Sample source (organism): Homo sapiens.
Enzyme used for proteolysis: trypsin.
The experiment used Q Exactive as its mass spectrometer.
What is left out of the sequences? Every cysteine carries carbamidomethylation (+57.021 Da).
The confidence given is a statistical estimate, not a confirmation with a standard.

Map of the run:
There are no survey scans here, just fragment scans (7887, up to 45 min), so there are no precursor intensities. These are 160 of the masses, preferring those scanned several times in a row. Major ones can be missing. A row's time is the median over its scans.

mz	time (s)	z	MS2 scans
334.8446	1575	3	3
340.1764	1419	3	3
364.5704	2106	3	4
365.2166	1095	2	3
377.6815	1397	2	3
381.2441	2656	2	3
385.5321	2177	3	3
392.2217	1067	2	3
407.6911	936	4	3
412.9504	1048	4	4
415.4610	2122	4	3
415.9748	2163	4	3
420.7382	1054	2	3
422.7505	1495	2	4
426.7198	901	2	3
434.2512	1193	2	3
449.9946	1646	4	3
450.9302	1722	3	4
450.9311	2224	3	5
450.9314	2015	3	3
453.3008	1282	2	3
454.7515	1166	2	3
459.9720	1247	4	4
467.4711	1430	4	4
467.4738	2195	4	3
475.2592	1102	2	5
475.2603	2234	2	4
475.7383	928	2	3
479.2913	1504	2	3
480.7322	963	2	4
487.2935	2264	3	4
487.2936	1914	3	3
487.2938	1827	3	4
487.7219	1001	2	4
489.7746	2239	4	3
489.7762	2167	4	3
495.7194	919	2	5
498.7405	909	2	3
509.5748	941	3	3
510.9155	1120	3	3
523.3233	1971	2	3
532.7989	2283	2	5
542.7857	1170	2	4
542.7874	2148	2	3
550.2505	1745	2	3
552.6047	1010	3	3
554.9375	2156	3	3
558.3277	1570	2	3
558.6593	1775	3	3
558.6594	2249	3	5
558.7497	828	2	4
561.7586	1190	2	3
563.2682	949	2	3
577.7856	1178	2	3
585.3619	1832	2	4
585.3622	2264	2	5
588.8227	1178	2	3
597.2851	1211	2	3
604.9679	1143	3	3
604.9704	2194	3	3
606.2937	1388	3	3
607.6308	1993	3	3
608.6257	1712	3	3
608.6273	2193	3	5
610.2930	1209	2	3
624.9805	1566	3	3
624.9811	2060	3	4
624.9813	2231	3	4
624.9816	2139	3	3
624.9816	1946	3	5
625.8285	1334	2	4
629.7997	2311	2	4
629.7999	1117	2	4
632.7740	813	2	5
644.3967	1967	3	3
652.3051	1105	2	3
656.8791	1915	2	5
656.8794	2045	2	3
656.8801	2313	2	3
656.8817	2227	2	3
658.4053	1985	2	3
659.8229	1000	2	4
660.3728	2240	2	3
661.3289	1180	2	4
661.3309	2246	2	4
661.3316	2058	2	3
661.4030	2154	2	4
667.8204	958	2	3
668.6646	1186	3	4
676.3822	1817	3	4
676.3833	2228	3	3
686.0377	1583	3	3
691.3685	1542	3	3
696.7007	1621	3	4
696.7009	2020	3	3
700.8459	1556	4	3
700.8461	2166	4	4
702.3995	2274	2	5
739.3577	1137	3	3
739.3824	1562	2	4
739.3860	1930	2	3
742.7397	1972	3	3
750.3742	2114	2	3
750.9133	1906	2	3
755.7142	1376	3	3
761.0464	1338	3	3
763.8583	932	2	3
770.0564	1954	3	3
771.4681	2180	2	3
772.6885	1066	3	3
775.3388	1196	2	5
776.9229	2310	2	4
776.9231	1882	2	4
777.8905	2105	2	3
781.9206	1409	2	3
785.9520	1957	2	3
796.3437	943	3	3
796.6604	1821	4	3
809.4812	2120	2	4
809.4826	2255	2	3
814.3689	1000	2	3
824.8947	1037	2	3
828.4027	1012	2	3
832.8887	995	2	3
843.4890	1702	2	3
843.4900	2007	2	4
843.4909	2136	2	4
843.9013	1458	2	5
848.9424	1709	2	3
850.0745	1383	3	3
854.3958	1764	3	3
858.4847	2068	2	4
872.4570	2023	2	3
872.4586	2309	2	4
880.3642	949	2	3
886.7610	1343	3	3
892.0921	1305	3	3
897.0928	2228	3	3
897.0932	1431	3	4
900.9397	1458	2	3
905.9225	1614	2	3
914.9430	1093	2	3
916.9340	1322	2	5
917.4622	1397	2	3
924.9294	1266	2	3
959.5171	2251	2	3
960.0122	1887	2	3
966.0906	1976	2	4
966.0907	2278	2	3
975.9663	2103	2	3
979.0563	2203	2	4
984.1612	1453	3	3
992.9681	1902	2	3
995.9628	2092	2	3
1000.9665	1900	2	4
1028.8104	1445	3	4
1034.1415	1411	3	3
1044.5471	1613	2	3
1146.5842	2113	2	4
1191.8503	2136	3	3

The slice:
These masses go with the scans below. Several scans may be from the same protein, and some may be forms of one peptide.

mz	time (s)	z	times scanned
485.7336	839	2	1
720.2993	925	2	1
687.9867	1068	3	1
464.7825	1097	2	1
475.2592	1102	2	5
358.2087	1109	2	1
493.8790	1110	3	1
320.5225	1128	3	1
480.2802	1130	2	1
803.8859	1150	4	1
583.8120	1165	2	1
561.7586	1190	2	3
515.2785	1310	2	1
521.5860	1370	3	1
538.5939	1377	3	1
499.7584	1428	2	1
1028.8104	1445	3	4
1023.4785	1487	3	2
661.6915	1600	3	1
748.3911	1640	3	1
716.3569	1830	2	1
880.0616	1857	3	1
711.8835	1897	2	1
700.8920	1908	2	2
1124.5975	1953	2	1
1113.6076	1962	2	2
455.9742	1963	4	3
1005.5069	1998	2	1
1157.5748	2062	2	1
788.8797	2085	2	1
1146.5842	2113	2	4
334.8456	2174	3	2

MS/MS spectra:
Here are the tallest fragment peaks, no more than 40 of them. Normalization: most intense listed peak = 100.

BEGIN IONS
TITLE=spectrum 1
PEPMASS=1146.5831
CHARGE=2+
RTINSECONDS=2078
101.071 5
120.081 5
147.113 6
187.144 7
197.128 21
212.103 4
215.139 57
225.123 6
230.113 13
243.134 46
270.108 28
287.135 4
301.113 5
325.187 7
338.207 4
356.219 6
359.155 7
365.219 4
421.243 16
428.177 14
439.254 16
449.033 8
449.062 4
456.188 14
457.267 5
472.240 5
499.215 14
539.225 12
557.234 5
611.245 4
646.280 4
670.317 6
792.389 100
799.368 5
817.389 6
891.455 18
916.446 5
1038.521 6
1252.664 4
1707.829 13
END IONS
Interpretation: ELLTQPGDWTLFVPTNDAFK
Estimated confidence: 99%
Could also be: nothing close
Source protein: Periostin (POSTN, Q15063)
Ions assigned:
792.389	y7
215.139	a2
243.134	b2
270.108	int. PGD
197.128	int. VP
891.455	y8
439.254	b4-H2O
456.188	int. PGDW
499.215	int. PTNDA
428.177	int. PTND
1707.829	y15
230.113	int. TQ
356.219	b3
225.123	b2-H2O
1038.521	y9
670.317	int. PGDWTL
147.113	y1
557.234	int. PGDWT
101.071	imm. Q
120.081	imm. F
457.267	b4
301.113	int. NDA
338.207	b3-H2O
212.103	int. TQ-H2O
646.280	int. PTNDAF
365.219	y3
1252.664	y11

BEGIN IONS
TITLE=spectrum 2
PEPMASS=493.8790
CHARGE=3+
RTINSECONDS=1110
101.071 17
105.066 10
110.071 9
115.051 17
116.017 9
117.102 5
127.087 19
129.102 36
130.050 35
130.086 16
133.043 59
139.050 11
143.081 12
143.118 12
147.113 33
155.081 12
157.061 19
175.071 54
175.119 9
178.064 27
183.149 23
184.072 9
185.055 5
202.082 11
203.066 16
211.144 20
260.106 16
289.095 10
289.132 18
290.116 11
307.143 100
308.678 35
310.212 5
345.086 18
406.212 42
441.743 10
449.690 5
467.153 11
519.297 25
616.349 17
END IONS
Interpretation: DSCQGDSGGPLVCK
Estimated confidence: 90%
Could also be: nothing close
Source protein: Tryptase beta-2 (TPSB2, P20231) (or a close relative)
Ions assigned:
307.143	y2
133.043	imm. C(cam)
175.071	a2
406.212	y3
129.102	y1-H2O
308.678	y5(2+)
147.113	y1
519.297	y4
183.149	int. PL-CO
211.144	int. PL
127.087	int. GP-CO
289.132	y2-H2O
345.086	b3-H2O
101.071	imm. Q
115.051	int. GG
616.349	y5
260.106	int. VC
130.086	y1-NH3
203.066	b2
155.081	int. GP
290.116	y2-NH3
202.082	int. SGG
289.095	int. CQ
184.072	int. SGG-H2O
185.055	b2-H2O
310.212	int. PLV

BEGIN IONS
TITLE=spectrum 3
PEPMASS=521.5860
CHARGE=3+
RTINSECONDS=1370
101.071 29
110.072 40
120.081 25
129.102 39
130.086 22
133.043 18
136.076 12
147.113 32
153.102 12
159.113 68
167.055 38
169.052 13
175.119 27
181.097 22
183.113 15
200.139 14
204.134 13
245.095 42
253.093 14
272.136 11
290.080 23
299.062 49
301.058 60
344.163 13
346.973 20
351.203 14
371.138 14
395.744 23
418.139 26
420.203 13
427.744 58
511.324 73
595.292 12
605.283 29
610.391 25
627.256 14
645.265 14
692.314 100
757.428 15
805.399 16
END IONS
Interpretation: QVCEQLISGQMNR
Estimated confidence: 99%
Could also be: nothing close
Source protein: Collagen alpha-1(XII) chain (COL12A1, Q99715)
Ions assigned:
692.314	y6
605.283	y5
101.071	a1
175.119	y1
418.139	int. CEQ
133.043	imm. C(cam)
805.399	y7
200.139	a2
645.265	b5
627.256	b5-H2O
371.138	b3-NH3
420.203	y3
272.136	y2-NH3

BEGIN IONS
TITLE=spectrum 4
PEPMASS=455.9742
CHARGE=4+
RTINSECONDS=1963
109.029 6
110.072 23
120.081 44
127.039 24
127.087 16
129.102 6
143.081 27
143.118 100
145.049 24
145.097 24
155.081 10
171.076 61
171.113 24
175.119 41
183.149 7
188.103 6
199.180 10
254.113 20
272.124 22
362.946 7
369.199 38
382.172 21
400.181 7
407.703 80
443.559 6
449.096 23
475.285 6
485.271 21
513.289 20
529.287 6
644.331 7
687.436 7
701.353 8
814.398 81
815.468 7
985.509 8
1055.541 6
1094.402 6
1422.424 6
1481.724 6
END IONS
Interpretation: unidentified

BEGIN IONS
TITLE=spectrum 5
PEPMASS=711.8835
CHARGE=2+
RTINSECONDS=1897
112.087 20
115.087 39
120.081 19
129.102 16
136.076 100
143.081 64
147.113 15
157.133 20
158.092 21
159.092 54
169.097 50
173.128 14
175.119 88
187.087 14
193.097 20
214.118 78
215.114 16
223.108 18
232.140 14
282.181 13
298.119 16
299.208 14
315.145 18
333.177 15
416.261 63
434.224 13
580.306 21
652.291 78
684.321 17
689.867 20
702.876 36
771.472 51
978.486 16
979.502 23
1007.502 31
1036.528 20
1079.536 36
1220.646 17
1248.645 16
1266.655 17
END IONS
Interpretation: AAAITSDILEALGR, carrying a sodium ion in place of a proton (+21.982 Da) at an undetermined site
Estimated confidence: 40%
Could also be: something else [60%]
Source protein: Periostin (POSTN, Q15063), if the peptide is right
Ions assigned:
175.119	y1
652.291	b7
214.118	b3
143.081	b2
416.261	y4
771.472	y7
115.087	a2
1079.536	y10-NH3
702.876	prec-H2O(2+)
1007.502	b10
979.502	a10
158.092	y1-NH3
112.087	imm. R-NH3
1220.646	a13
978.486	y9-NH3
215.114	y2-NH3
1248.645	b13
232.140	y2

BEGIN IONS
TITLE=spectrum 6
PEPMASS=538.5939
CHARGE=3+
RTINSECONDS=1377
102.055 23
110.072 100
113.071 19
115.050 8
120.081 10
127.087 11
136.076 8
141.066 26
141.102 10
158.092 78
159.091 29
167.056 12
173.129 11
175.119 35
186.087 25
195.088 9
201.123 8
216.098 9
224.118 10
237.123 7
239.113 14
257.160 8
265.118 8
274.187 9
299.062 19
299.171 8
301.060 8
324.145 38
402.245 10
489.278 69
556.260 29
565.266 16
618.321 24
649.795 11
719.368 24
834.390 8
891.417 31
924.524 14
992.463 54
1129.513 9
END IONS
Interpretation: NALWHTGDTESQVR
Estimated confidence: 99%
Could also be: nothing close
Source protein: Cartilage oligomeric matrix protein (COMP, P49747)
Ions assigned:
110.072	imm. H
158.092	a2
489.278	y4
992.463	y9
324.145	int. WH
175.119	y1
891.417	y8
556.260	y10-H2O(2+)
159.091	imm. W
186.087	b2
618.321	y5
719.368	y6
102.055	imm. E
565.266	y10(2+)
239.113	int. HT
649.795	y11-NH3(2+)
402.245	y3
216.098	int. SQ
274.187	y2
1129.513	y10
257.160	y2-NH3
299.171	b3
834.390	y7

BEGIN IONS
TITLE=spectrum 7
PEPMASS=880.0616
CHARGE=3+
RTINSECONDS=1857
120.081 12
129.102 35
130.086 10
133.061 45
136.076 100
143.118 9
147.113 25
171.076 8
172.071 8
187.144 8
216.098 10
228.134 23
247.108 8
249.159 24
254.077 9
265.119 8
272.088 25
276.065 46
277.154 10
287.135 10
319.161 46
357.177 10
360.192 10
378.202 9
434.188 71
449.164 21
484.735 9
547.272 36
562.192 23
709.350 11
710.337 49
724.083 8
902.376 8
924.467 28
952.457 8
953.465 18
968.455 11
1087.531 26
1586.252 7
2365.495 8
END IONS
Interpretation: DCSQAMLNGDTTSGLYTIYLN(deam)GDK
Estimated confidence: 90%
Could also be: nothing close
Source protein: Tenascin (TNC, P24821)
Ions assigned:
136.076	imm. Y
434.188	y4
710.337	y6
319.161	y3
276.065	b2
547.272	y5
129.102	y1-H2O
924.467	y8
1087.531	y9
147.113	y1
249.159	int. LY-CO
228.134	int. LN
562.192	b5
216.098	int. SQ
277.154	int. LY
130.086	y1-NH3
287.135	int. SQA
360.192	int. LYT-H2O
378.202	int. LYT
172.071	int. NG
247.108	int. YT-H2O
265.119	int. YT

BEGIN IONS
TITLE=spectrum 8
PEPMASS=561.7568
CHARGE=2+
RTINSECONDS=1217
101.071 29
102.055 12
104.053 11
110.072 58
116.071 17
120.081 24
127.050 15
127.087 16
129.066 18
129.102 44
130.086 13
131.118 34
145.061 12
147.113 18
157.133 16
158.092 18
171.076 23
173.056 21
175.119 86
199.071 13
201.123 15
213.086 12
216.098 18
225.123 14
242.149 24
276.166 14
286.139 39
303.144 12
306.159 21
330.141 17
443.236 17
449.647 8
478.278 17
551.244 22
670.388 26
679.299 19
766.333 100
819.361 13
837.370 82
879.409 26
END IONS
Interpretation: GDIASQNMMR
Estimated confidence: 99%
Could also be: nothing close
Source protein: Collagen alpha-1(XII) chain (COL12A1, Q99715)
Ions assigned:
766.333	y6
175.119	y1
837.370	y7
286.139	b3
101.071	imm. Q
551.244	y4
306.159	y2
173.056	b2
679.299	y5
158.092	y1-NH3
216.098	int. SQ
330.141	int. SQN
819.361	y7-H2O
145.061	a2
104.053	imm. M

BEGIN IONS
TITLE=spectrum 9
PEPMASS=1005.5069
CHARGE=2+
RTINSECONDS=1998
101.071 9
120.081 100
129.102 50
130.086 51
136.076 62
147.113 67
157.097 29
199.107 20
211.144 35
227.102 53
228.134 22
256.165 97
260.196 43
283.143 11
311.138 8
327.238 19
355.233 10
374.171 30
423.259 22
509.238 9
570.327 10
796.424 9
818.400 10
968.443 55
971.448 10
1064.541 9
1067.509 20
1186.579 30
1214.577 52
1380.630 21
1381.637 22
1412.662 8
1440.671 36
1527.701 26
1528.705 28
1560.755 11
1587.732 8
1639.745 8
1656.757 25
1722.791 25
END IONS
Interpretation: VGVVQFSNDVFPEFYLK with a sodium ion in place of a proton (+21.982 Da) (unlocalised)
Estimated confidence: 90%
Could also be: nothing close
Source protein: Collagen alpha-3(VI) chain (COL6A3, P12111)
Ions assigned:
120.081	imm. F
256.165	b3
147.113	y1
136.076	imm. Y
968.443	b9
227.102	int. PE
1214.577	b11
130.086	y1-NH3
129.102	a2
260.196	y2
1440.671	b13
374.171	int. FPE
1186.579	a11
157.097	b2
1528.705	y12 M+1
1527.701	y12
1381.637	y11 M+1
423.259	y3
228.134	int. VQ
1380.630	y11
1067.509	b10
199.107	int. PE-CO
327.238	a4
283.143	int. FY-CO
355.233	b4
570.327	y4
796.424	y6
101.071	imm. Q
311.138	int. FY
1587.732	b14

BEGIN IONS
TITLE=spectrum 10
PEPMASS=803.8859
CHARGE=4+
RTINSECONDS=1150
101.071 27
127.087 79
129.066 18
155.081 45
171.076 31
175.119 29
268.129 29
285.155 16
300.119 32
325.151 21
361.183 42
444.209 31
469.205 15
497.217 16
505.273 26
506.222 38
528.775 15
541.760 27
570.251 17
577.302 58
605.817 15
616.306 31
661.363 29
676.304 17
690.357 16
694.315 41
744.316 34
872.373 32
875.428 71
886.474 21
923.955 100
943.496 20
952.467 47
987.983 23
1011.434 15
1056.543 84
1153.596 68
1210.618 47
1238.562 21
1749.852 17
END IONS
Interpretation: unknown

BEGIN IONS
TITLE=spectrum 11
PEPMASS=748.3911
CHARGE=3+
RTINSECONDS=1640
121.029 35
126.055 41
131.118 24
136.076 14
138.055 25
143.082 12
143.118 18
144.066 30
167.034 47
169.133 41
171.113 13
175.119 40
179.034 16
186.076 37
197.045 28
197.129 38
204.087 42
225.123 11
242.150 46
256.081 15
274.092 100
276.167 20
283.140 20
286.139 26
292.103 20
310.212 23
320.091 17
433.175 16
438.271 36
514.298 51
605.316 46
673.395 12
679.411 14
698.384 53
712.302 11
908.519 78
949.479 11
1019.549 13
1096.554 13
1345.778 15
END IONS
Interpretation: none found

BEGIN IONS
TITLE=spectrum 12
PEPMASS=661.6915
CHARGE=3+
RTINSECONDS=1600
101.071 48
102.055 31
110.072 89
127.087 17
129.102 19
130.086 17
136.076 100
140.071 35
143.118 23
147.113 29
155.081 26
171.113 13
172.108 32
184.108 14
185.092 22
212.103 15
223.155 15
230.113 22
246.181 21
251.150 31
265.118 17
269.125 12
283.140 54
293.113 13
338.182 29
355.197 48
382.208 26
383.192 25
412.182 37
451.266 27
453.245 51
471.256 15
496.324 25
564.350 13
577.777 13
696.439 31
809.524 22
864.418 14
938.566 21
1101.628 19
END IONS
Interpretation: QTGLAPGQEYEISLHIVK
Estimated confidence: 99%
Could also be: nothing close
Source protein: Tenascin (TNC, P24821)
Ions assigned:
136.076	imm. Y
110.072	imm. H
283.140	int. PGQ
453.245	b5-H2O
101.071	a1
412.182	int. PGQE
102.055	imm. E
696.439	y6
251.150	int. LH
147.113	y1
338.182	int. SLH
451.266	int. ISLH
382.208	b4-H2O
155.081	int. PG
383.192	b4-NH3
496.324	y4
143.118	int. GL-CO
809.524	y7
230.113	b2
246.181	y2
938.566	y8
1101.628	y9
129.102	y1-H2O
127.087	int. PG-CO
265.118	int. EY-CO
130.086	y1-NH3
471.256	b5
223.155	int. LH-CO
212.103	b2-H2O
864.418	b9-H2O
293.113	int. EY
171.113	int. GL
269.125	b3-H2O

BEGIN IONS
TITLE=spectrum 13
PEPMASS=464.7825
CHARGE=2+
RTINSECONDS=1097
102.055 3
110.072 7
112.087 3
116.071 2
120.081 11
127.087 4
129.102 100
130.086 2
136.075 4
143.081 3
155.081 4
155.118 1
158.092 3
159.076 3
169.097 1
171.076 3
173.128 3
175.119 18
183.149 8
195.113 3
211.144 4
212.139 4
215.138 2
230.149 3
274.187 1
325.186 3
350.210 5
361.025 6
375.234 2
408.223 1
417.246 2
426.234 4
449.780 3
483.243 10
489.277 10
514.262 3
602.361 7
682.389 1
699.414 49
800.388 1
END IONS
Interpretation: TKPLNTVR
Estimated confidence: 99%
Could also be: nothing close
Source protein: Collagen alpha-1(XII) chain (COL12A1, Q99715)
Ions assigned:
699.414	y6
175.119	y1
489.277	y4
602.361	y5
350.210	y6(2+)
212.139	b2-H2O
426.234	int. PLNT
230.149	b2
325.186	int. PLN
112.087	imm. R-NH3
158.092	y1-NH3
375.234	y3
682.389	y6-NH3
274.187	y2

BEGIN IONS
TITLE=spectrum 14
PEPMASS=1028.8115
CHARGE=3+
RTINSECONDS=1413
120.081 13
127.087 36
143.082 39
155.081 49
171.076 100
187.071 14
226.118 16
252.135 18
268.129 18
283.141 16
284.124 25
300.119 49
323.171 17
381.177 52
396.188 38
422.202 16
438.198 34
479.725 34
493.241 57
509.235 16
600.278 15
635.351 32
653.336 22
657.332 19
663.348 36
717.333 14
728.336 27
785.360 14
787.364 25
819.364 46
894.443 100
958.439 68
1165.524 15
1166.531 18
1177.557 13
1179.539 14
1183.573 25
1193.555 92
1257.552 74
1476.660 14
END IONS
Interpretation: GLP(ox)GPPGAP(ox)GPQGFQGPPGEP(ox)GEP(ox)GASGPM(ox)GPR
Estimated confidence: 30%
Could also be: GLPGPP(ox)GAP(ox)GPQGFQGPPGEP(ox)GEP(ox)GASGPM(ox)GPR [5%]; something else [65%]
The fragments leave the site open.
Source protein: Collagen alpha-1(I) chain (COL1A1, P02452), if the peptide is right
Ions assigned, assuming the first:
894.443	y10-CH4SO
1193.555	y13-CH4SO
1257.552	y13
958.439	y10
493.241	int. P(ox)GPPGA
381.177	int. PPGE
300.119	int. GEP(ox)
819.364	y17(2+)
396.188	int. P(ox)GPQ
663.348	b8
479.725	y10(2+)
635.351	a8
284.124	int. PGE
787.364	y17-CH4SO(2+)
653.336	y7-CH4SO
268.129	int. P(ox)GP
252.135	int. GPP
323.171	b4-H2O
422.202	int. P(ox)GPPG
283.141	int. GPQ
226.118	int. PGA
600.278	int. P(ox)GPQGF
717.333	y7
120.081	imm. F

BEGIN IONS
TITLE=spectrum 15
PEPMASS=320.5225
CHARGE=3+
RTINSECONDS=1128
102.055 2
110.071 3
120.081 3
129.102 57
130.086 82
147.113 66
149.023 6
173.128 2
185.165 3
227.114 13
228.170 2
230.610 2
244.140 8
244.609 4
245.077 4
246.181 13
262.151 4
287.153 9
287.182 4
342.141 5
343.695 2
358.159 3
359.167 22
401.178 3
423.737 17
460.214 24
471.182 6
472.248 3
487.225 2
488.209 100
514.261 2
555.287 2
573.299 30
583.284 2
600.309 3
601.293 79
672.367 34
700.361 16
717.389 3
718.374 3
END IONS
Interpretation: LSRDELVK
Estimated confidence: 99%
Could also be: nothing close
Source protein: Collagen alpha-1(VI) chain (COL6A1, P12109)
Ions assigned:
488.209	int. SRDE
130.086	y1-NH3
601.293	b5
147.113	y1
129.102	y1-H2O
573.299	a5
359.167	int. SRD
423.737	y7(2+)
246.181	y2
244.140	int. SR
245.077	int. DE
401.178	int. RDE
358.159	int. DEL
472.248	b4
583.284	b5-H2O
228.170	y2-H2O
173.128	a2
514.261	int. RDEL
102.055	imm. E

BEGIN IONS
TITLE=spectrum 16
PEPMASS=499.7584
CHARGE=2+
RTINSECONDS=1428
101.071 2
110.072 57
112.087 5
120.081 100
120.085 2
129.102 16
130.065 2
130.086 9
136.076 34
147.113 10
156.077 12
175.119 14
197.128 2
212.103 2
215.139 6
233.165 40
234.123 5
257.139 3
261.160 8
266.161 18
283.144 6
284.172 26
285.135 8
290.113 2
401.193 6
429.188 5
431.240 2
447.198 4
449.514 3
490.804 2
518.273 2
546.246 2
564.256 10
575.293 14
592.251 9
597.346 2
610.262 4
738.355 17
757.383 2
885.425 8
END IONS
Interpretation: IFYGSFHK
Estimated confidence: 50%
Could also be: LFYGSFHK [50%]
Mass alone cannot separate the I and L versions.
Source protein: Collagen alpha-1(XII) chain (COL12A1, Q99715) (or a close relative)
Ions assigned, assuming the first:
120.081	imm. F
110.072	imm. H
233.165	a2
136.076	imm. Y
284.172	y2
266.161	y2-H2O
738.355	y6
129.102	y1-H2O
575.293	y5
147.113	y1
130.086	y1-NH3
261.160	b2
285.135	int. FH
885.425	y7
429.188	int. GSFH
257.139	int. FH-CO
431.240	y3
518.273	y4

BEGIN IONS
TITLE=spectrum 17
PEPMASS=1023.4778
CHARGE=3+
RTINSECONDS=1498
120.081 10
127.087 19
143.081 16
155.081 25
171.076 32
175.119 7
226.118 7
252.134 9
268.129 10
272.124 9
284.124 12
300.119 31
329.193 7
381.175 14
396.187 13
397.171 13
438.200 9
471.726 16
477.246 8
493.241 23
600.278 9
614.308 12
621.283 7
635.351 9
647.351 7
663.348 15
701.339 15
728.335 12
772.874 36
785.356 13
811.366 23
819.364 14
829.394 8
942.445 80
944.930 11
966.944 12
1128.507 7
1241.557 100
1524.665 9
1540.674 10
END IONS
Interpretation: GLPGPP(ox)GAP(ox)GPQGFQGPPGEP(ox)GEP(ox)GASGPMGPR
Estimated confidence: 20%
Could also be: GLPGPP(ox)GAPGPQGFQGPP(ox)GEP(ox)GEP(ox)GASGPMGPR [15%]; something else [65%]
The fragments leave the site open.
Source protein: Collagen alpha-1(I) chain (COL1A1, P02452), if the peptide is right
Ions assigned, assuming the first:
1241.557	y13
942.445	y10
171.076	int. P(ox)G
300.119	int. GEP(ox)
155.081	int. PG
811.366	y17(2+)
493.241	int. PGPP(ox)GA
127.087	int. PG-CO
143.081	int. P(ox)G-CO
471.726	y10(2+)
701.339	y7
663.348	b8
381.175	int. PPGE
396.187	int. P(ox)GPQ
397.171	int. PGEP(ox)
614.308	y6
284.124	int. PGE
120.081	imm. F
268.129	int. GPP(ox)
600.278	int. P(ox)GPQGF
1524.665	y16
252.134	int. PGP
635.351	a8
829.394	y9
175.119	y1
621.283	y13(2+)
329.193	y3
1128.507	y12
226.118	int. PQ

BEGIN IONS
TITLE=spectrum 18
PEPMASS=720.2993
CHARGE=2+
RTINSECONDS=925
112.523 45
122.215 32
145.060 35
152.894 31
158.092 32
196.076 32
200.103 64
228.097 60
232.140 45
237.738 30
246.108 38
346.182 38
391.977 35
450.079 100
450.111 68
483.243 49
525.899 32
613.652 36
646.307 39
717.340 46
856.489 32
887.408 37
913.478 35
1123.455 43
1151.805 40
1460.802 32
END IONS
Interpretation: SGTAGDSM(ox)AYHNGR
Estimated confidence: 99%
Could also be: nothing close
Source protein: Tenascin (TNC, P24821)
Ions assigned:
228.097	b3-H2O
483.243	y4
717.340	y6
232.140	y2
1123.455	y10
646.307	y5
246.108	b3
346.182	y3
887.408	y8-CH4SO
145.060	b2
158.092	y1-NH3

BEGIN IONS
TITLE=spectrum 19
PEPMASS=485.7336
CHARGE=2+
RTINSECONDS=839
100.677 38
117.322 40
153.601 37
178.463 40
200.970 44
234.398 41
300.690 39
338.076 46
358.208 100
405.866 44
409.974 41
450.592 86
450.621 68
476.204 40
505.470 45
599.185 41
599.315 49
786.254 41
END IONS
Interpretation: QGSEPNPNK
Estimated confidence: 60%
Could also be: something else [40%]
Source protein: Protein FRG2-like-1 (FRG2B, Q96QU4) (or a close relative), if the peptide is right
Ions assigned:
358.208	y3

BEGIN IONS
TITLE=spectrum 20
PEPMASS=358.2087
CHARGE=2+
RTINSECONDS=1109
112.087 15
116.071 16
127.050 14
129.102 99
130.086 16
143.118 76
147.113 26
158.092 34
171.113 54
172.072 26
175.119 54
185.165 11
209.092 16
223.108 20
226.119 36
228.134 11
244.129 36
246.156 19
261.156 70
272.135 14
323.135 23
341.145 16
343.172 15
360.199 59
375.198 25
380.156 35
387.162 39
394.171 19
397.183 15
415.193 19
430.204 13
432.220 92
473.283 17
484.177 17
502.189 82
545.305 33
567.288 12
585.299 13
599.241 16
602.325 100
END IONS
Interpretation: LGLGNNK
Estimated confidence: 99%
Could also be: nothing close
Source protein: Asporin (ASPN, Q9BXN1)
Ions assigned:
602.325	y6
129.102	y1-H2O
432.220	y4
143.118	a2
261.156	y2
171.113	b2
244.129	y2-NH3
545.305	y5
172.072	int. GN
147.113	y1
375.198	y3
415.193	y4-NH3
130.086	y1-NH3
585.299	y6-NH3
228.134	int. GLG

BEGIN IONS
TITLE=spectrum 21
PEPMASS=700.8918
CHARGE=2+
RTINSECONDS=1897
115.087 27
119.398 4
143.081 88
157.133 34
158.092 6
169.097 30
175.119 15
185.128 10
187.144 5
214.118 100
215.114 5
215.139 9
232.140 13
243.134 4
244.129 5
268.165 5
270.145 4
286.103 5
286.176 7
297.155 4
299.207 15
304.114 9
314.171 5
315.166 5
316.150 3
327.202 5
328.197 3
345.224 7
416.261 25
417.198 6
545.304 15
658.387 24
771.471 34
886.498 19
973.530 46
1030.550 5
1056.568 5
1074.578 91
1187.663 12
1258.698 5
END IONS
Interpretation: AAAITSDILEALGR
Estimated confidence: 99%
Could also be: nothing close
Source protein: Periostin (POSTN, Q15063)
Ions assigned:
214.118	b3
1074.578	y10
143.081	b2
973.530	y9
157.133	int. AI-CO
771.471	y7
115.087	a2
416.261	y4
658.387	y6
886.498	y8
545.304	y5
299.207	a4
175.119	y1
232.140	y2
1187.663	y11
185.128	int. AI
215.139	int. IT
304.114	int. TSD
286.176	int. AIT
345.224	y3
158.092	y1-NH3
417.198	int. ITSD
1258.698	y12
314.171	int. LEA
215.114	y2-NH3
268.165	int. AIT-H2O
187.144	int. IT-CO
327.202	b4
286.103	int. TSD-H2O
243.134	int. LE
328.197	y3-NH3
316.150	int. SDI

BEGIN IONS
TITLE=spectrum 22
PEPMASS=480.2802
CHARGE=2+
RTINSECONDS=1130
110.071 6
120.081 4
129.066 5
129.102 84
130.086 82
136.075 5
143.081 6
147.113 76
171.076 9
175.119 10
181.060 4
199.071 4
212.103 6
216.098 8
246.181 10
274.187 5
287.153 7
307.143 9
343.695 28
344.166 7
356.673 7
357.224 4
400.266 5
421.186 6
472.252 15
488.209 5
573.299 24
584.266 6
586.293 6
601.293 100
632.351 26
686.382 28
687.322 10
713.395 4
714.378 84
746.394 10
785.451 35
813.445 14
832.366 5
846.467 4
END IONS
The same neutral mass as scan 15, at another charge and at about the same time. The peaks in common include that scan's b4, b5, y1 and y2.
Interpretation: LSRDELVK
Estimated confidence: 99%
Could also be: nothing close
Source protein: Collagen alpha-1(VI) chain (COL6A1, P12109)
Ions assigned:
601.293	b5
714.378	b6
129.102	y1-H2O
130.086	y1-NH3
147.113	y1
785.451	a7
686.382	a6
573.299	a5
472.252	b4
813.445	b7
246.181	y2
584.266	b5-NH3
488.209	int. SRDE
357.224	b3
846.467	y7

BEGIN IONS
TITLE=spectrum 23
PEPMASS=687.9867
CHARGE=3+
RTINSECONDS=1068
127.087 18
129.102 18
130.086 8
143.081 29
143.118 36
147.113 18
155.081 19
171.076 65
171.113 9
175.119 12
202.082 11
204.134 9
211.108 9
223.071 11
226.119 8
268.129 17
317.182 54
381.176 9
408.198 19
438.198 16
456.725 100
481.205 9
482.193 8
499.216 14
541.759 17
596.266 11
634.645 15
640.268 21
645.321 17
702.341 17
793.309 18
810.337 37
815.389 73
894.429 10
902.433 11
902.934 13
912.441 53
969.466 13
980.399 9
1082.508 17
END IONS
Interpretation: GLP(ox)GPP(ox)GSNGNP(ox)GPP(ox)GPSGSP(ox)GK
Estimated confidence: 30%
Could also be: something else [70%]
Source protein: Collagen alpha-1(III) chain (COL3A1, P02461), if the peptide is right
Ions assigned:
456.725	y10(2+)
815.389	y9
171.076	int. P(ox)G
317.182	y3
912.441	y10
143.118	a2
143.081	int. P(ox)G-CO
155.081	int. GP
408.198	y9(2+)
147.113	y1
127.087	int. GP-CO
129.102	y1-H2O
1082.508	y12
645.321	y7
541.759	y12(2+)
268.129	int. P(ox)GP
702.341	y8
438.198	int. P(ox)GPP(ox)G
499.216	int. P(ox)GPSGS
969.466	y11
202.082	int. SN
894.429	y10-H2O
204.134	y2
171.113	b2
381.176	int. P(ox)GPP(ox)
211.108	int. PP(ox)
130.086	y1-NH3

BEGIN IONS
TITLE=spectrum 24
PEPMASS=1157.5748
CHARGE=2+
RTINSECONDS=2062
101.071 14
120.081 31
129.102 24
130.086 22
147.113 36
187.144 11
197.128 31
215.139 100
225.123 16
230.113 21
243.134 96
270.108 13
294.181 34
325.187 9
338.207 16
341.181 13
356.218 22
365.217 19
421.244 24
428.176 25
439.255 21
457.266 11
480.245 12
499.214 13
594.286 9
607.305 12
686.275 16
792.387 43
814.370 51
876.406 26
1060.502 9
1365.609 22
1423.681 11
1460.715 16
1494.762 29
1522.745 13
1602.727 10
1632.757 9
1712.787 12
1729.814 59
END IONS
Compared with scan 1, this peptide measures about 21.98 Da heavier. The peaks in common include that scan's b2, b3, b4, y1, y3 and y7. Moved by the same mass: that scan's y15 to 1729.814.
Interpretation: ELLTQPGDWTLFVPTNDAFK and a sodium ion in place of a proton (+21.982 Da), position not fixed by the fragments
Estimated confidence: 90%
Could also be: nothing close
Source protein: Periostin (POSTN, Q15063)
Ions assigned:
215.139	a2
243.134	b2
1729.814	y15
792.387	y7
147.113	y1
294.181	y2
120.081	imm. F
197.128	int. VP
1494.762	a13
876.406	b8
428.176	int. PTND
129.102	y1-H2O
356.218	b3
130.086	y1-NH3
230.113	int. TQ
439.255	b4-H2O
365.217	y3
225.123	b2-H2O
338.207	b3-H2O
101.071	imm. Q
1522.745	b13
499.214	int. PTNDA
480.245	y4
1712.787	y15-NH3
457.266	b4
1423.681	b12
594.286	y5
1632.757	y14

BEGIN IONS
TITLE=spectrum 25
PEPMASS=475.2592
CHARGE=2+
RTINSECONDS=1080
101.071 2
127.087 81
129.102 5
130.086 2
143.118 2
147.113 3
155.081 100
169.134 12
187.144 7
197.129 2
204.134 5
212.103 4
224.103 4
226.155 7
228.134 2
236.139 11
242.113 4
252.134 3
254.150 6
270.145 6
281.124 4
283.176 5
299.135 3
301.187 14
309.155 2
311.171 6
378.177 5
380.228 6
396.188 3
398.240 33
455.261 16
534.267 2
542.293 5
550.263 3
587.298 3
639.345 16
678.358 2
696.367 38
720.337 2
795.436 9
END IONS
Interpretation: GPVGPSGPPGK
Estimated confidence: 99%
Could also be: nothing close
Source protein: Collagen alpha-1(III) chain (COL3A1, P02461)
Ions assigned:
155.081	b2
127.087	a2
696.367	y8
398.240	y4
639.345	y7
455.261	y5
301.187	y3
169.134	int. PV-CO
236.139	b3-H2O
795.436	y9
226.155	a3
380.228	y4-H2O
311.171	b4
254.150	b3
542.293	y6
204.134	y2
283.176	y3-H2O
129.102	y1-H2O
224.103	int. GPS-H2O
242.113	int. GPS
147.113	y1
299.135	int. GPSG
252.134	int. GPP
534.267	b7-H2O
678.358	y8-H2O
197.129	int. PV
130.086	y1-NH3
228.134	y5(2+)
309.155	int. GPPG

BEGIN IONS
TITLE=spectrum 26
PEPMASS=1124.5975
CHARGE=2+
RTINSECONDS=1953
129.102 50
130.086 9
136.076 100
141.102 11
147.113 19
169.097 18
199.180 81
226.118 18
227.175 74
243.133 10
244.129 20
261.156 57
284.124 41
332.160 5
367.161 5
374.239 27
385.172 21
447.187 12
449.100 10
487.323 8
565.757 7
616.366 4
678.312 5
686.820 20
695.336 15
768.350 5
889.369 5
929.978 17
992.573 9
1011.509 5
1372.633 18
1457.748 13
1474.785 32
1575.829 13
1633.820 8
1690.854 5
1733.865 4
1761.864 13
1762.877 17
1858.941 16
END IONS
Interpretation: LLYPADTPVGNDQLLEILNK and a sodium ion in place of a proton (+21.982 Da), position not fixed by the fragments
Estimated confidence: 90%
Could also be: nothing close
Source protein: Periostin (POSTN, Q15063)
Ions assigned:
136.076	imm. Y
199.180	a2
227.175	b2
261.156	y2
129.102	y1-H2O
284.124	int. PAD
1474.785	y13
374.239	y3
385.172	int. PADT
244.129	y2-NH3
147.113	y1
169.097	int. PA
1762.877	b16 M+1
929.978	y17(2+)
1858.941	y17
1457.748	y13-NH3
1761.864	b16
1575.829	y14
447.187	int. YPAD
141.102	int. PA-CO
243.133	int. LE
130.086	y1-NH3
487.323	y4
1011.509	y18(2+)
332.160	int. YPA
1690.854	y15
616.366	y5
1733.865	a16

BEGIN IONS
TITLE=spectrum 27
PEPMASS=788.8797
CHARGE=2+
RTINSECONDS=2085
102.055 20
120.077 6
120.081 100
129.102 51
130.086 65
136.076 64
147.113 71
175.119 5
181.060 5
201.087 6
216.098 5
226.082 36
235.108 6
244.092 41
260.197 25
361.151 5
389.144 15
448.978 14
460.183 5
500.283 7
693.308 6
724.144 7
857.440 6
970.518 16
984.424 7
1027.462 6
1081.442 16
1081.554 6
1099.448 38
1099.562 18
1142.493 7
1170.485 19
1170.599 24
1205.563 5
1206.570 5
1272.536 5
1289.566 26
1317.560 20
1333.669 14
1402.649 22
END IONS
Interpretation: ENYAELLEDAFLK with a sodium ion in place of a proton (+21.982 Da) (unlocalised)
Estimated confidence: 90%
Could also be: nothing close
Source protein: Collagen alpha-1(VI) chain (COL6A1, P12109)
Ions assigned:
120.081	imm. F
147.113	y1
130.086	y1-NH3
136.076	imm. Y
129.102	y1-H2O
244.092	b2
1099.448	b9
226.082	b2-H2O
1289.566	a11
260.197	y2
1170.599	y10
102.055	a1
1317.560	b11
1170.485	b10
1099.562	y9
970.518	y8
1081.442	b9-H2O
389.144	b3-H2O
1333.669	y11
1142.493	a10
857.440	y7
235.108	int. YA
1081.554	y9-H2O
201.087	int. AE
216.098	a2
460.183	b4-H2O

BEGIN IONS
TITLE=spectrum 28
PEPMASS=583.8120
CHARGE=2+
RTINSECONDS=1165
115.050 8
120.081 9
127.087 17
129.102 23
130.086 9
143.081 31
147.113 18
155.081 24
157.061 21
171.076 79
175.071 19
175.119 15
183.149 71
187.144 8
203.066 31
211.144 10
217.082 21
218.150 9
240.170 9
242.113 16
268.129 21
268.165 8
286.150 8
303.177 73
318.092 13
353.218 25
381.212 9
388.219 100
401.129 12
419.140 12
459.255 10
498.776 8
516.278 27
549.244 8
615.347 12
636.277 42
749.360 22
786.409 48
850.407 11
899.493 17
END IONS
Interpretation: TSAKALYEQR
Estimated confidence: 90%
Could also be: nothing close
Source protein: Epidermal growth factor receptor kinase substrate 8 (EPS8, Q12929)
Ions assigned:
388.219	b4
171.076	b2-H2O
303.177	y2
242.113	b3-H2O
175.119	y1
459.255	b5
286.150	y2-NH3

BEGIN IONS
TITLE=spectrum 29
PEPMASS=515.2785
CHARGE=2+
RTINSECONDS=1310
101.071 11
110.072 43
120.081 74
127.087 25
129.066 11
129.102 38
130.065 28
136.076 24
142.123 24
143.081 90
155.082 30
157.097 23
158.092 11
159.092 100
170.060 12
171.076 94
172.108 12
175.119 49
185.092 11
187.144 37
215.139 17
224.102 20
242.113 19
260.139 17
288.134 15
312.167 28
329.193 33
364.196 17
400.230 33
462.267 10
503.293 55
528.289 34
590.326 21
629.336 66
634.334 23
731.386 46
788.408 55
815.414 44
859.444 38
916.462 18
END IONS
Interpretation: ITWTQAPGR
Estimated confidence: 99%
Could also be: nothing close
Source protein: Collagen alpha-1(XII) chain (COL12A1, Q99715)
Ions assigned:
159.092	imm. W
629.336	y6
175.119	y1
815.414	y7
187.144	a2
528.289	y5
400.230	y4
329.193	y3
312.167	y3-NH3
916.462	y8
215.139	b2
101.071	imm. Q
158.092	y1-NH3

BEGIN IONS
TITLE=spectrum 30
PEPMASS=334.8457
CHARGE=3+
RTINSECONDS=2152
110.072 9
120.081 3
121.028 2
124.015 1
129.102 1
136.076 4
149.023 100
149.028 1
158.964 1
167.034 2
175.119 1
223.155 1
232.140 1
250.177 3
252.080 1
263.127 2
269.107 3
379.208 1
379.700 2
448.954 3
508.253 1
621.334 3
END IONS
Interpretation: LMHLEFGR
Estimated confidence: 99%
Could also be: nothing close
Source protein: Collagen alpha-3(VI) chain (COL6A3, P12111)
Ions assigned:
110.072	imm. H
621.334	y5
120.081	imm. F
379.700	y6(2+)
232.140	y2
508.253	y4
379.208	y3
175.119	y1

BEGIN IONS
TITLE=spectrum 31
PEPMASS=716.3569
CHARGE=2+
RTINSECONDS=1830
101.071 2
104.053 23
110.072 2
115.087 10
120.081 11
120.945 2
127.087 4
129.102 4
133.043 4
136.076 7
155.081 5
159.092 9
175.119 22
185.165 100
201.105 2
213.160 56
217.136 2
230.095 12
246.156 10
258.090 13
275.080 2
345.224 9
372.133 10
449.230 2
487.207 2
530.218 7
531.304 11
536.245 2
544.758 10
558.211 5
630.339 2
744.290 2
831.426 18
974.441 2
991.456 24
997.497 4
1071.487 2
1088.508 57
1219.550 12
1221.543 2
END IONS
Interpretation: VIMPCNWWVAR
Estimated confidence: 99%
Could also be: nothing close
Source protein: Tenomodulin (TNMD, Q9H2S6)
Ions assigned:
185.165	a2
1088.508	y8
213.160	b2
991.456	y7
104.053	imm. M
175.119	y1
831.426	y6
258.090	int. PC
230.095	int. PC-CO
1219.550	y9
531.304	y4
544.758	y8(2+)
246.156	y2
372.133	int. PCN
345.224	y3
159.092	imm. W
558.211	int. PCNW
133.043	imm. C(cam)
536.245	y8-NH3(2+)
275.080	int. CN
487.207	int. NWW
1071.487	y8-NH3
744.290	int. PCNWW

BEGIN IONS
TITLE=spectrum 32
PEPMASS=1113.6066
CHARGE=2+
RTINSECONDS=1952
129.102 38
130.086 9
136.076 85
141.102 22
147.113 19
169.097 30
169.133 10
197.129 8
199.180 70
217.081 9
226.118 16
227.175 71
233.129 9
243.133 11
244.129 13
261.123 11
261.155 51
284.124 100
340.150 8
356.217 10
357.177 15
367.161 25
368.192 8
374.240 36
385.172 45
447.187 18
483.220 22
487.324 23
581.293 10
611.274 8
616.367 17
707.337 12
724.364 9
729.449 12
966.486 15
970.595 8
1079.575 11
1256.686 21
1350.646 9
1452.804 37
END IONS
Relative to scan 26, the neutral mass is about 21.98 Da lighter. Shared peaks include that scan's b2, y1, y2, y3, y4 and y5. Moved by the same mass: scan 26's y13 to 1452.804.
Interpretation: LLYPADTPVGNDQLLEILNK
Estimated confidence: 99%
Could also be: nothing close
Source protein: Periostin (POSTN, Q15063)
Ions assigned:
284.124	int. PAD
136.076	imm. Y
227.175	b2
199.180	a2
261.155	y2
385.172	int. PADT
129.102	y1-H2O
1452.804	y13
374.240	y3
169.097	int. PA
487.324	y4
483.220	int. PVGND
141.102	int. PA-CO
1256.686	y11
147.113	y1
447.187	int. YPAD
616.367	y5
357.177	int. DQL
244.129	y2-NH3
729.449	y6
261.123	int. YP
243.133	int. LE
581.293	int. PADTPV
169.133	int. PV-CO
356.217	int. LLE
233.129	int. YP-CO
130.086	y1-NH3
217.081	int. DT
368.192	int. PVGN
970.595	y8
611.274	int. PVGNDQ
197.129	int. PV

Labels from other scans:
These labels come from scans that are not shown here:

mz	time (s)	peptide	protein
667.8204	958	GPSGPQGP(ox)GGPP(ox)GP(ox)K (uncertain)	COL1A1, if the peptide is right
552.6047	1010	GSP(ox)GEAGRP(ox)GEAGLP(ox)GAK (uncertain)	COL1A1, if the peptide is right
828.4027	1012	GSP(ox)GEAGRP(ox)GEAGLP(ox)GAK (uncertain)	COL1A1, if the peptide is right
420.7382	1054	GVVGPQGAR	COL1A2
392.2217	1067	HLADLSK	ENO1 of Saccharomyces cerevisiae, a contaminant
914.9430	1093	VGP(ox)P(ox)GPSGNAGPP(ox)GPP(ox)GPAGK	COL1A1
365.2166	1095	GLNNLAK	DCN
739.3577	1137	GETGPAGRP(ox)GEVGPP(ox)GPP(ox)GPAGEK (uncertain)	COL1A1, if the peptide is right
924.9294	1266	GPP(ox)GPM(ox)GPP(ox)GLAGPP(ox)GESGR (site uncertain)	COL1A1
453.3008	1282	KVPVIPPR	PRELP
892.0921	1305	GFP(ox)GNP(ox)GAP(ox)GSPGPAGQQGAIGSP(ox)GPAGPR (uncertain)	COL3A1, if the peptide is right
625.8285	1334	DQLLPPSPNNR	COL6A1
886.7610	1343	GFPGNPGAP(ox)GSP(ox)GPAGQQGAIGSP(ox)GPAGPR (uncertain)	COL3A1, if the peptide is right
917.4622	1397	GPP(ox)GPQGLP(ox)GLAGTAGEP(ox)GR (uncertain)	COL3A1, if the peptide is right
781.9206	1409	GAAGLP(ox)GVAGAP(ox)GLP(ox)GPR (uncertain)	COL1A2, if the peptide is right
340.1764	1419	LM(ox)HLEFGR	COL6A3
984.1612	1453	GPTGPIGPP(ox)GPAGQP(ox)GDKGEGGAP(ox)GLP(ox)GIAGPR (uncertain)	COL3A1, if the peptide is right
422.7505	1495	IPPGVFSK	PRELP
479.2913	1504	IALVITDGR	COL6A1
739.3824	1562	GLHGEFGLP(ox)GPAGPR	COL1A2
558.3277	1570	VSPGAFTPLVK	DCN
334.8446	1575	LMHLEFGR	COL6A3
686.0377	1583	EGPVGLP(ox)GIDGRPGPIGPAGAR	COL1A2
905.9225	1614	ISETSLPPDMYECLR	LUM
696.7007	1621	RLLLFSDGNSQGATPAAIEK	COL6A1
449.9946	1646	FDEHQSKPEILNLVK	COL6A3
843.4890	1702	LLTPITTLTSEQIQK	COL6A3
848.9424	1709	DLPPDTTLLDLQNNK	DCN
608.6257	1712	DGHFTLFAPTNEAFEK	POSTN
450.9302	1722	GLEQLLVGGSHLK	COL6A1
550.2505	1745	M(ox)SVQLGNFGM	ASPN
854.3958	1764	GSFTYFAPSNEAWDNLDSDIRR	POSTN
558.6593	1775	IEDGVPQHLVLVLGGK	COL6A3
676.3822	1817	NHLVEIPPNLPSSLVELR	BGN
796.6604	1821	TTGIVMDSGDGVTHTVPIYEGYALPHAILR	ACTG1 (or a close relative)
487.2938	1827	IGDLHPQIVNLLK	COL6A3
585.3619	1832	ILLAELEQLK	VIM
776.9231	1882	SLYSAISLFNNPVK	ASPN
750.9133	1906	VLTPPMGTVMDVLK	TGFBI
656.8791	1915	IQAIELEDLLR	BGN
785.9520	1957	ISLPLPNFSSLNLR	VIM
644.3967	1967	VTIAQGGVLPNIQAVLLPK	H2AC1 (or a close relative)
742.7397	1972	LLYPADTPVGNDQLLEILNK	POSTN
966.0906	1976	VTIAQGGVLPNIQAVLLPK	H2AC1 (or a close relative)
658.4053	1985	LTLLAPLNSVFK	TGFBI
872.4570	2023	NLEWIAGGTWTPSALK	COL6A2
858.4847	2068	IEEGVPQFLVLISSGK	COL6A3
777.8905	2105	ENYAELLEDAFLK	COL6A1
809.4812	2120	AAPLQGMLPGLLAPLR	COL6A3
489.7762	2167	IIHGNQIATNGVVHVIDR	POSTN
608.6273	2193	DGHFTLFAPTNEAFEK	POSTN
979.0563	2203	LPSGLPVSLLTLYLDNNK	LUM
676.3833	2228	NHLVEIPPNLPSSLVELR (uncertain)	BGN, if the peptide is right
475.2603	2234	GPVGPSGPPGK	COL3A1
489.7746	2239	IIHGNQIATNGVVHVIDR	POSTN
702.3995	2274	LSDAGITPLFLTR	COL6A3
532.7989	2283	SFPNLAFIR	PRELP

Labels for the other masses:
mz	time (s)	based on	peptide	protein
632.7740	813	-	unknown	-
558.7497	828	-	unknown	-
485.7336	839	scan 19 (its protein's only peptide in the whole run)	QGSEPNPNK (uncertain)	FRG2B (or a close relative), if the peptide is right (rests on one peptide)
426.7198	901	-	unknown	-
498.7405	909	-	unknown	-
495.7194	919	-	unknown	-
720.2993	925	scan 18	SGTAGDSM(ox)AYHNGR	TNC
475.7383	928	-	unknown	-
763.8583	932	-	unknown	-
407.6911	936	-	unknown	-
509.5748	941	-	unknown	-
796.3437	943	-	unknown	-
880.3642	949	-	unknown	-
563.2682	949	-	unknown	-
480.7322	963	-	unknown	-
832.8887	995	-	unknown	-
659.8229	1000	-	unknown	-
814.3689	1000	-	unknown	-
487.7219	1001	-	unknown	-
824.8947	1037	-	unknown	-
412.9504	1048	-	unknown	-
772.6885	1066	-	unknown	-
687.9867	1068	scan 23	GLP(ox)GPP(ox)GSNGNP(ox)GPP(ox)GPSGSP(ox)GK (only a guess)	COL3A1, if the peptide is right
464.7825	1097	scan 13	TKPLNTVR	COL12A1
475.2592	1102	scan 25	GPVGPSGPPGK	COL3A1
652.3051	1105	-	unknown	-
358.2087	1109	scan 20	LGLGNNK	ASPN
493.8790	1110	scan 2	DSCQGDSGGPLVCK	TPSB2 (or a close relative)
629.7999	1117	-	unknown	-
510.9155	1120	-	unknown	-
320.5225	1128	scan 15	LSRDELVK	COL6A1
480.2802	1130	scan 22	LSRDELVK	COL6A1
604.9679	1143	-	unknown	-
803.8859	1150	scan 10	unknown	-
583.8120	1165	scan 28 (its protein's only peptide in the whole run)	TSAKALYEQR	EPS8 (rests on one peptide)
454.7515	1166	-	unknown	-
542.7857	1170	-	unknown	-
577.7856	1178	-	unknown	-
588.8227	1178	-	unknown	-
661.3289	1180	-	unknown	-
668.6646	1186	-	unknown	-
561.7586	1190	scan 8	GDIASQNMMR	COL12A1
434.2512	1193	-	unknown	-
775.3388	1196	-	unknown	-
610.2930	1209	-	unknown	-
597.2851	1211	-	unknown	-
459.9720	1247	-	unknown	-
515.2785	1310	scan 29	ITWTQAPGR	COL12A1
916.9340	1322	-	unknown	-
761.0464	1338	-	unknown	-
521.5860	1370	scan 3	QVCEQLISGQMNR	COL12A1
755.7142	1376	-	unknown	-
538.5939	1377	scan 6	NALWHTGDTESQVR	COMP
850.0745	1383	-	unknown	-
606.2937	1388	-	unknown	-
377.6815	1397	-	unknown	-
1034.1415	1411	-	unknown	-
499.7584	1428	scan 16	IFYGSFHK (I or L uncertain)	COL12A1 (or a close relative)
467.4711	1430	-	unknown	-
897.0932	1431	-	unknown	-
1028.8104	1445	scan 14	GLP(ox)GPPGAP(ox)GPQGFQGPPGEP(ox)GEP(ox)GASGPM(ox)GPR (only a guess)	COL1A1, if the peptide is right
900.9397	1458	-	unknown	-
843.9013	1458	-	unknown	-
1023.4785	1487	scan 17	GLPGPP(ox)GAP(ox)GPQGFQGPPGEP(ox)GEP(ox)GASGPMGPR (only a guess)	COL1A1, if the peptide is right
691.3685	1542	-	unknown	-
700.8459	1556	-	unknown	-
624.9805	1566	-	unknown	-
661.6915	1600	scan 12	QTGLAPGQEYEISLHIVK	TNC
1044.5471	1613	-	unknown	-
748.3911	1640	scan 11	unknown	-
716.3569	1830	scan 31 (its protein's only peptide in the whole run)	VIMPCNWWVAR	TNMD (rests on one peptide)
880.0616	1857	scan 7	DCSQAMLNGDTTSGLYTIYLN(deam)GDK	TNC
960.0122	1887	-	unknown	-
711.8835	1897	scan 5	AAAITSDILEALGR plus a sodium ion in place of a proton (+21.982 Da), site not determined (only a guess)	POSTN, if the peptide is right
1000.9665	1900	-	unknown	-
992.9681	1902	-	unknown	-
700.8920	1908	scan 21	AAAITSDILEALGR	POSTN
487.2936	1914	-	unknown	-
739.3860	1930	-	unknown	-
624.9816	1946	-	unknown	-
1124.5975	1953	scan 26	LLYPADTPVGNDQLLEILNK with a sodium ion in place of a proton (+21.982 Da); the site is not settled	POSTN
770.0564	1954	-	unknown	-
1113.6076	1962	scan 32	LLYPADTPVGNDQLLEILNK	POSTN
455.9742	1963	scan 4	unknown	-
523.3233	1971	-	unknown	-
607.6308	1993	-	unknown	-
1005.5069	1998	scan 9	VGVVQFSNDVFPEFYLK with a sodium ion in place of a proton (+21.982 Da); the site is not settled	COL6A3
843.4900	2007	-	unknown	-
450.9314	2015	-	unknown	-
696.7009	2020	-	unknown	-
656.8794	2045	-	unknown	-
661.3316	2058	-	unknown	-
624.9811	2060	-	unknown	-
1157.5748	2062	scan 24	ELLTQPGDWTLFVPTNDAFK with a sodium ion in place of a proton (+21.982 Da); the site is not settled	POSTN
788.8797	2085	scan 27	ENYAELLEDAFLK + a sodium ion in place of a proton (+21.982 Da) (site open)	COL6A1
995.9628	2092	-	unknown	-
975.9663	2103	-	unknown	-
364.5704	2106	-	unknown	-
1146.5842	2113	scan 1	ELLTQPGDWTLFVPTNDAFK	POSTN
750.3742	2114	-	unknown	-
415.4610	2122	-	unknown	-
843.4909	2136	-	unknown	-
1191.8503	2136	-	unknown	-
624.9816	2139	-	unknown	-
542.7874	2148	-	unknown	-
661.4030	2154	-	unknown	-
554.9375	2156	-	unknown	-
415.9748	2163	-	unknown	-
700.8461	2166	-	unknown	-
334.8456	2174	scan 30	LMHLEFGR	COL6A3
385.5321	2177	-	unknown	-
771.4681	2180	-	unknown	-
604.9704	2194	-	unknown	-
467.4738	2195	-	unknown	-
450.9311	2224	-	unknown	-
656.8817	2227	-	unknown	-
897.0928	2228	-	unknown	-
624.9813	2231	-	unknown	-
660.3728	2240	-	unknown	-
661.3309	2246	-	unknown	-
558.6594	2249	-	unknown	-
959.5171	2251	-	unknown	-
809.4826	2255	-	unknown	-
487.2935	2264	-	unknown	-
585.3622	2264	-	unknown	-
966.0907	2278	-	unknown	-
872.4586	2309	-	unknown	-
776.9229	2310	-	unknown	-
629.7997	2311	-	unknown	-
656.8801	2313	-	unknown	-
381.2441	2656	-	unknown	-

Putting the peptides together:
- Scans 1, 21, 24, 26 and 32: 3 peptides of Periostin (POSTN, Q15063). These scans cover residues 252-265, 523-542 and 627-646 of its 836 residues. Scan 5 may belong here too.
- Scans 3, 8, 13, 16 and 29: 5 peptides of Collagen alpha-1(XII) chain (COL12A1, Q99715). These scans cover residues 741-749, 1841-1848, 2643-2650, 2896-2905 and 2910-2922 of its 3063 residues. 1 of the peptides could also come from a close relative.
- Scans 7, 12 and 18: 3 peptides of Tenascin (TNC, P24821). These scans cover residues 770-787, 1983-2006 and 2107-2120 of its 2201 residues.
- Scans 9 and 30: 2 peptides of Collagen alpha-3(VI) chain (COL6A3, P12111). These scans cover residues 1475-1491 and 1991-1998 of its 3177 residues.
- Scans 15, 22 and 27: 2 peptides of Collagen alpha-1(VI) chain (COL6A1, P12109). These scans cover residues 645-652 and 791-803 of its 1028 residues.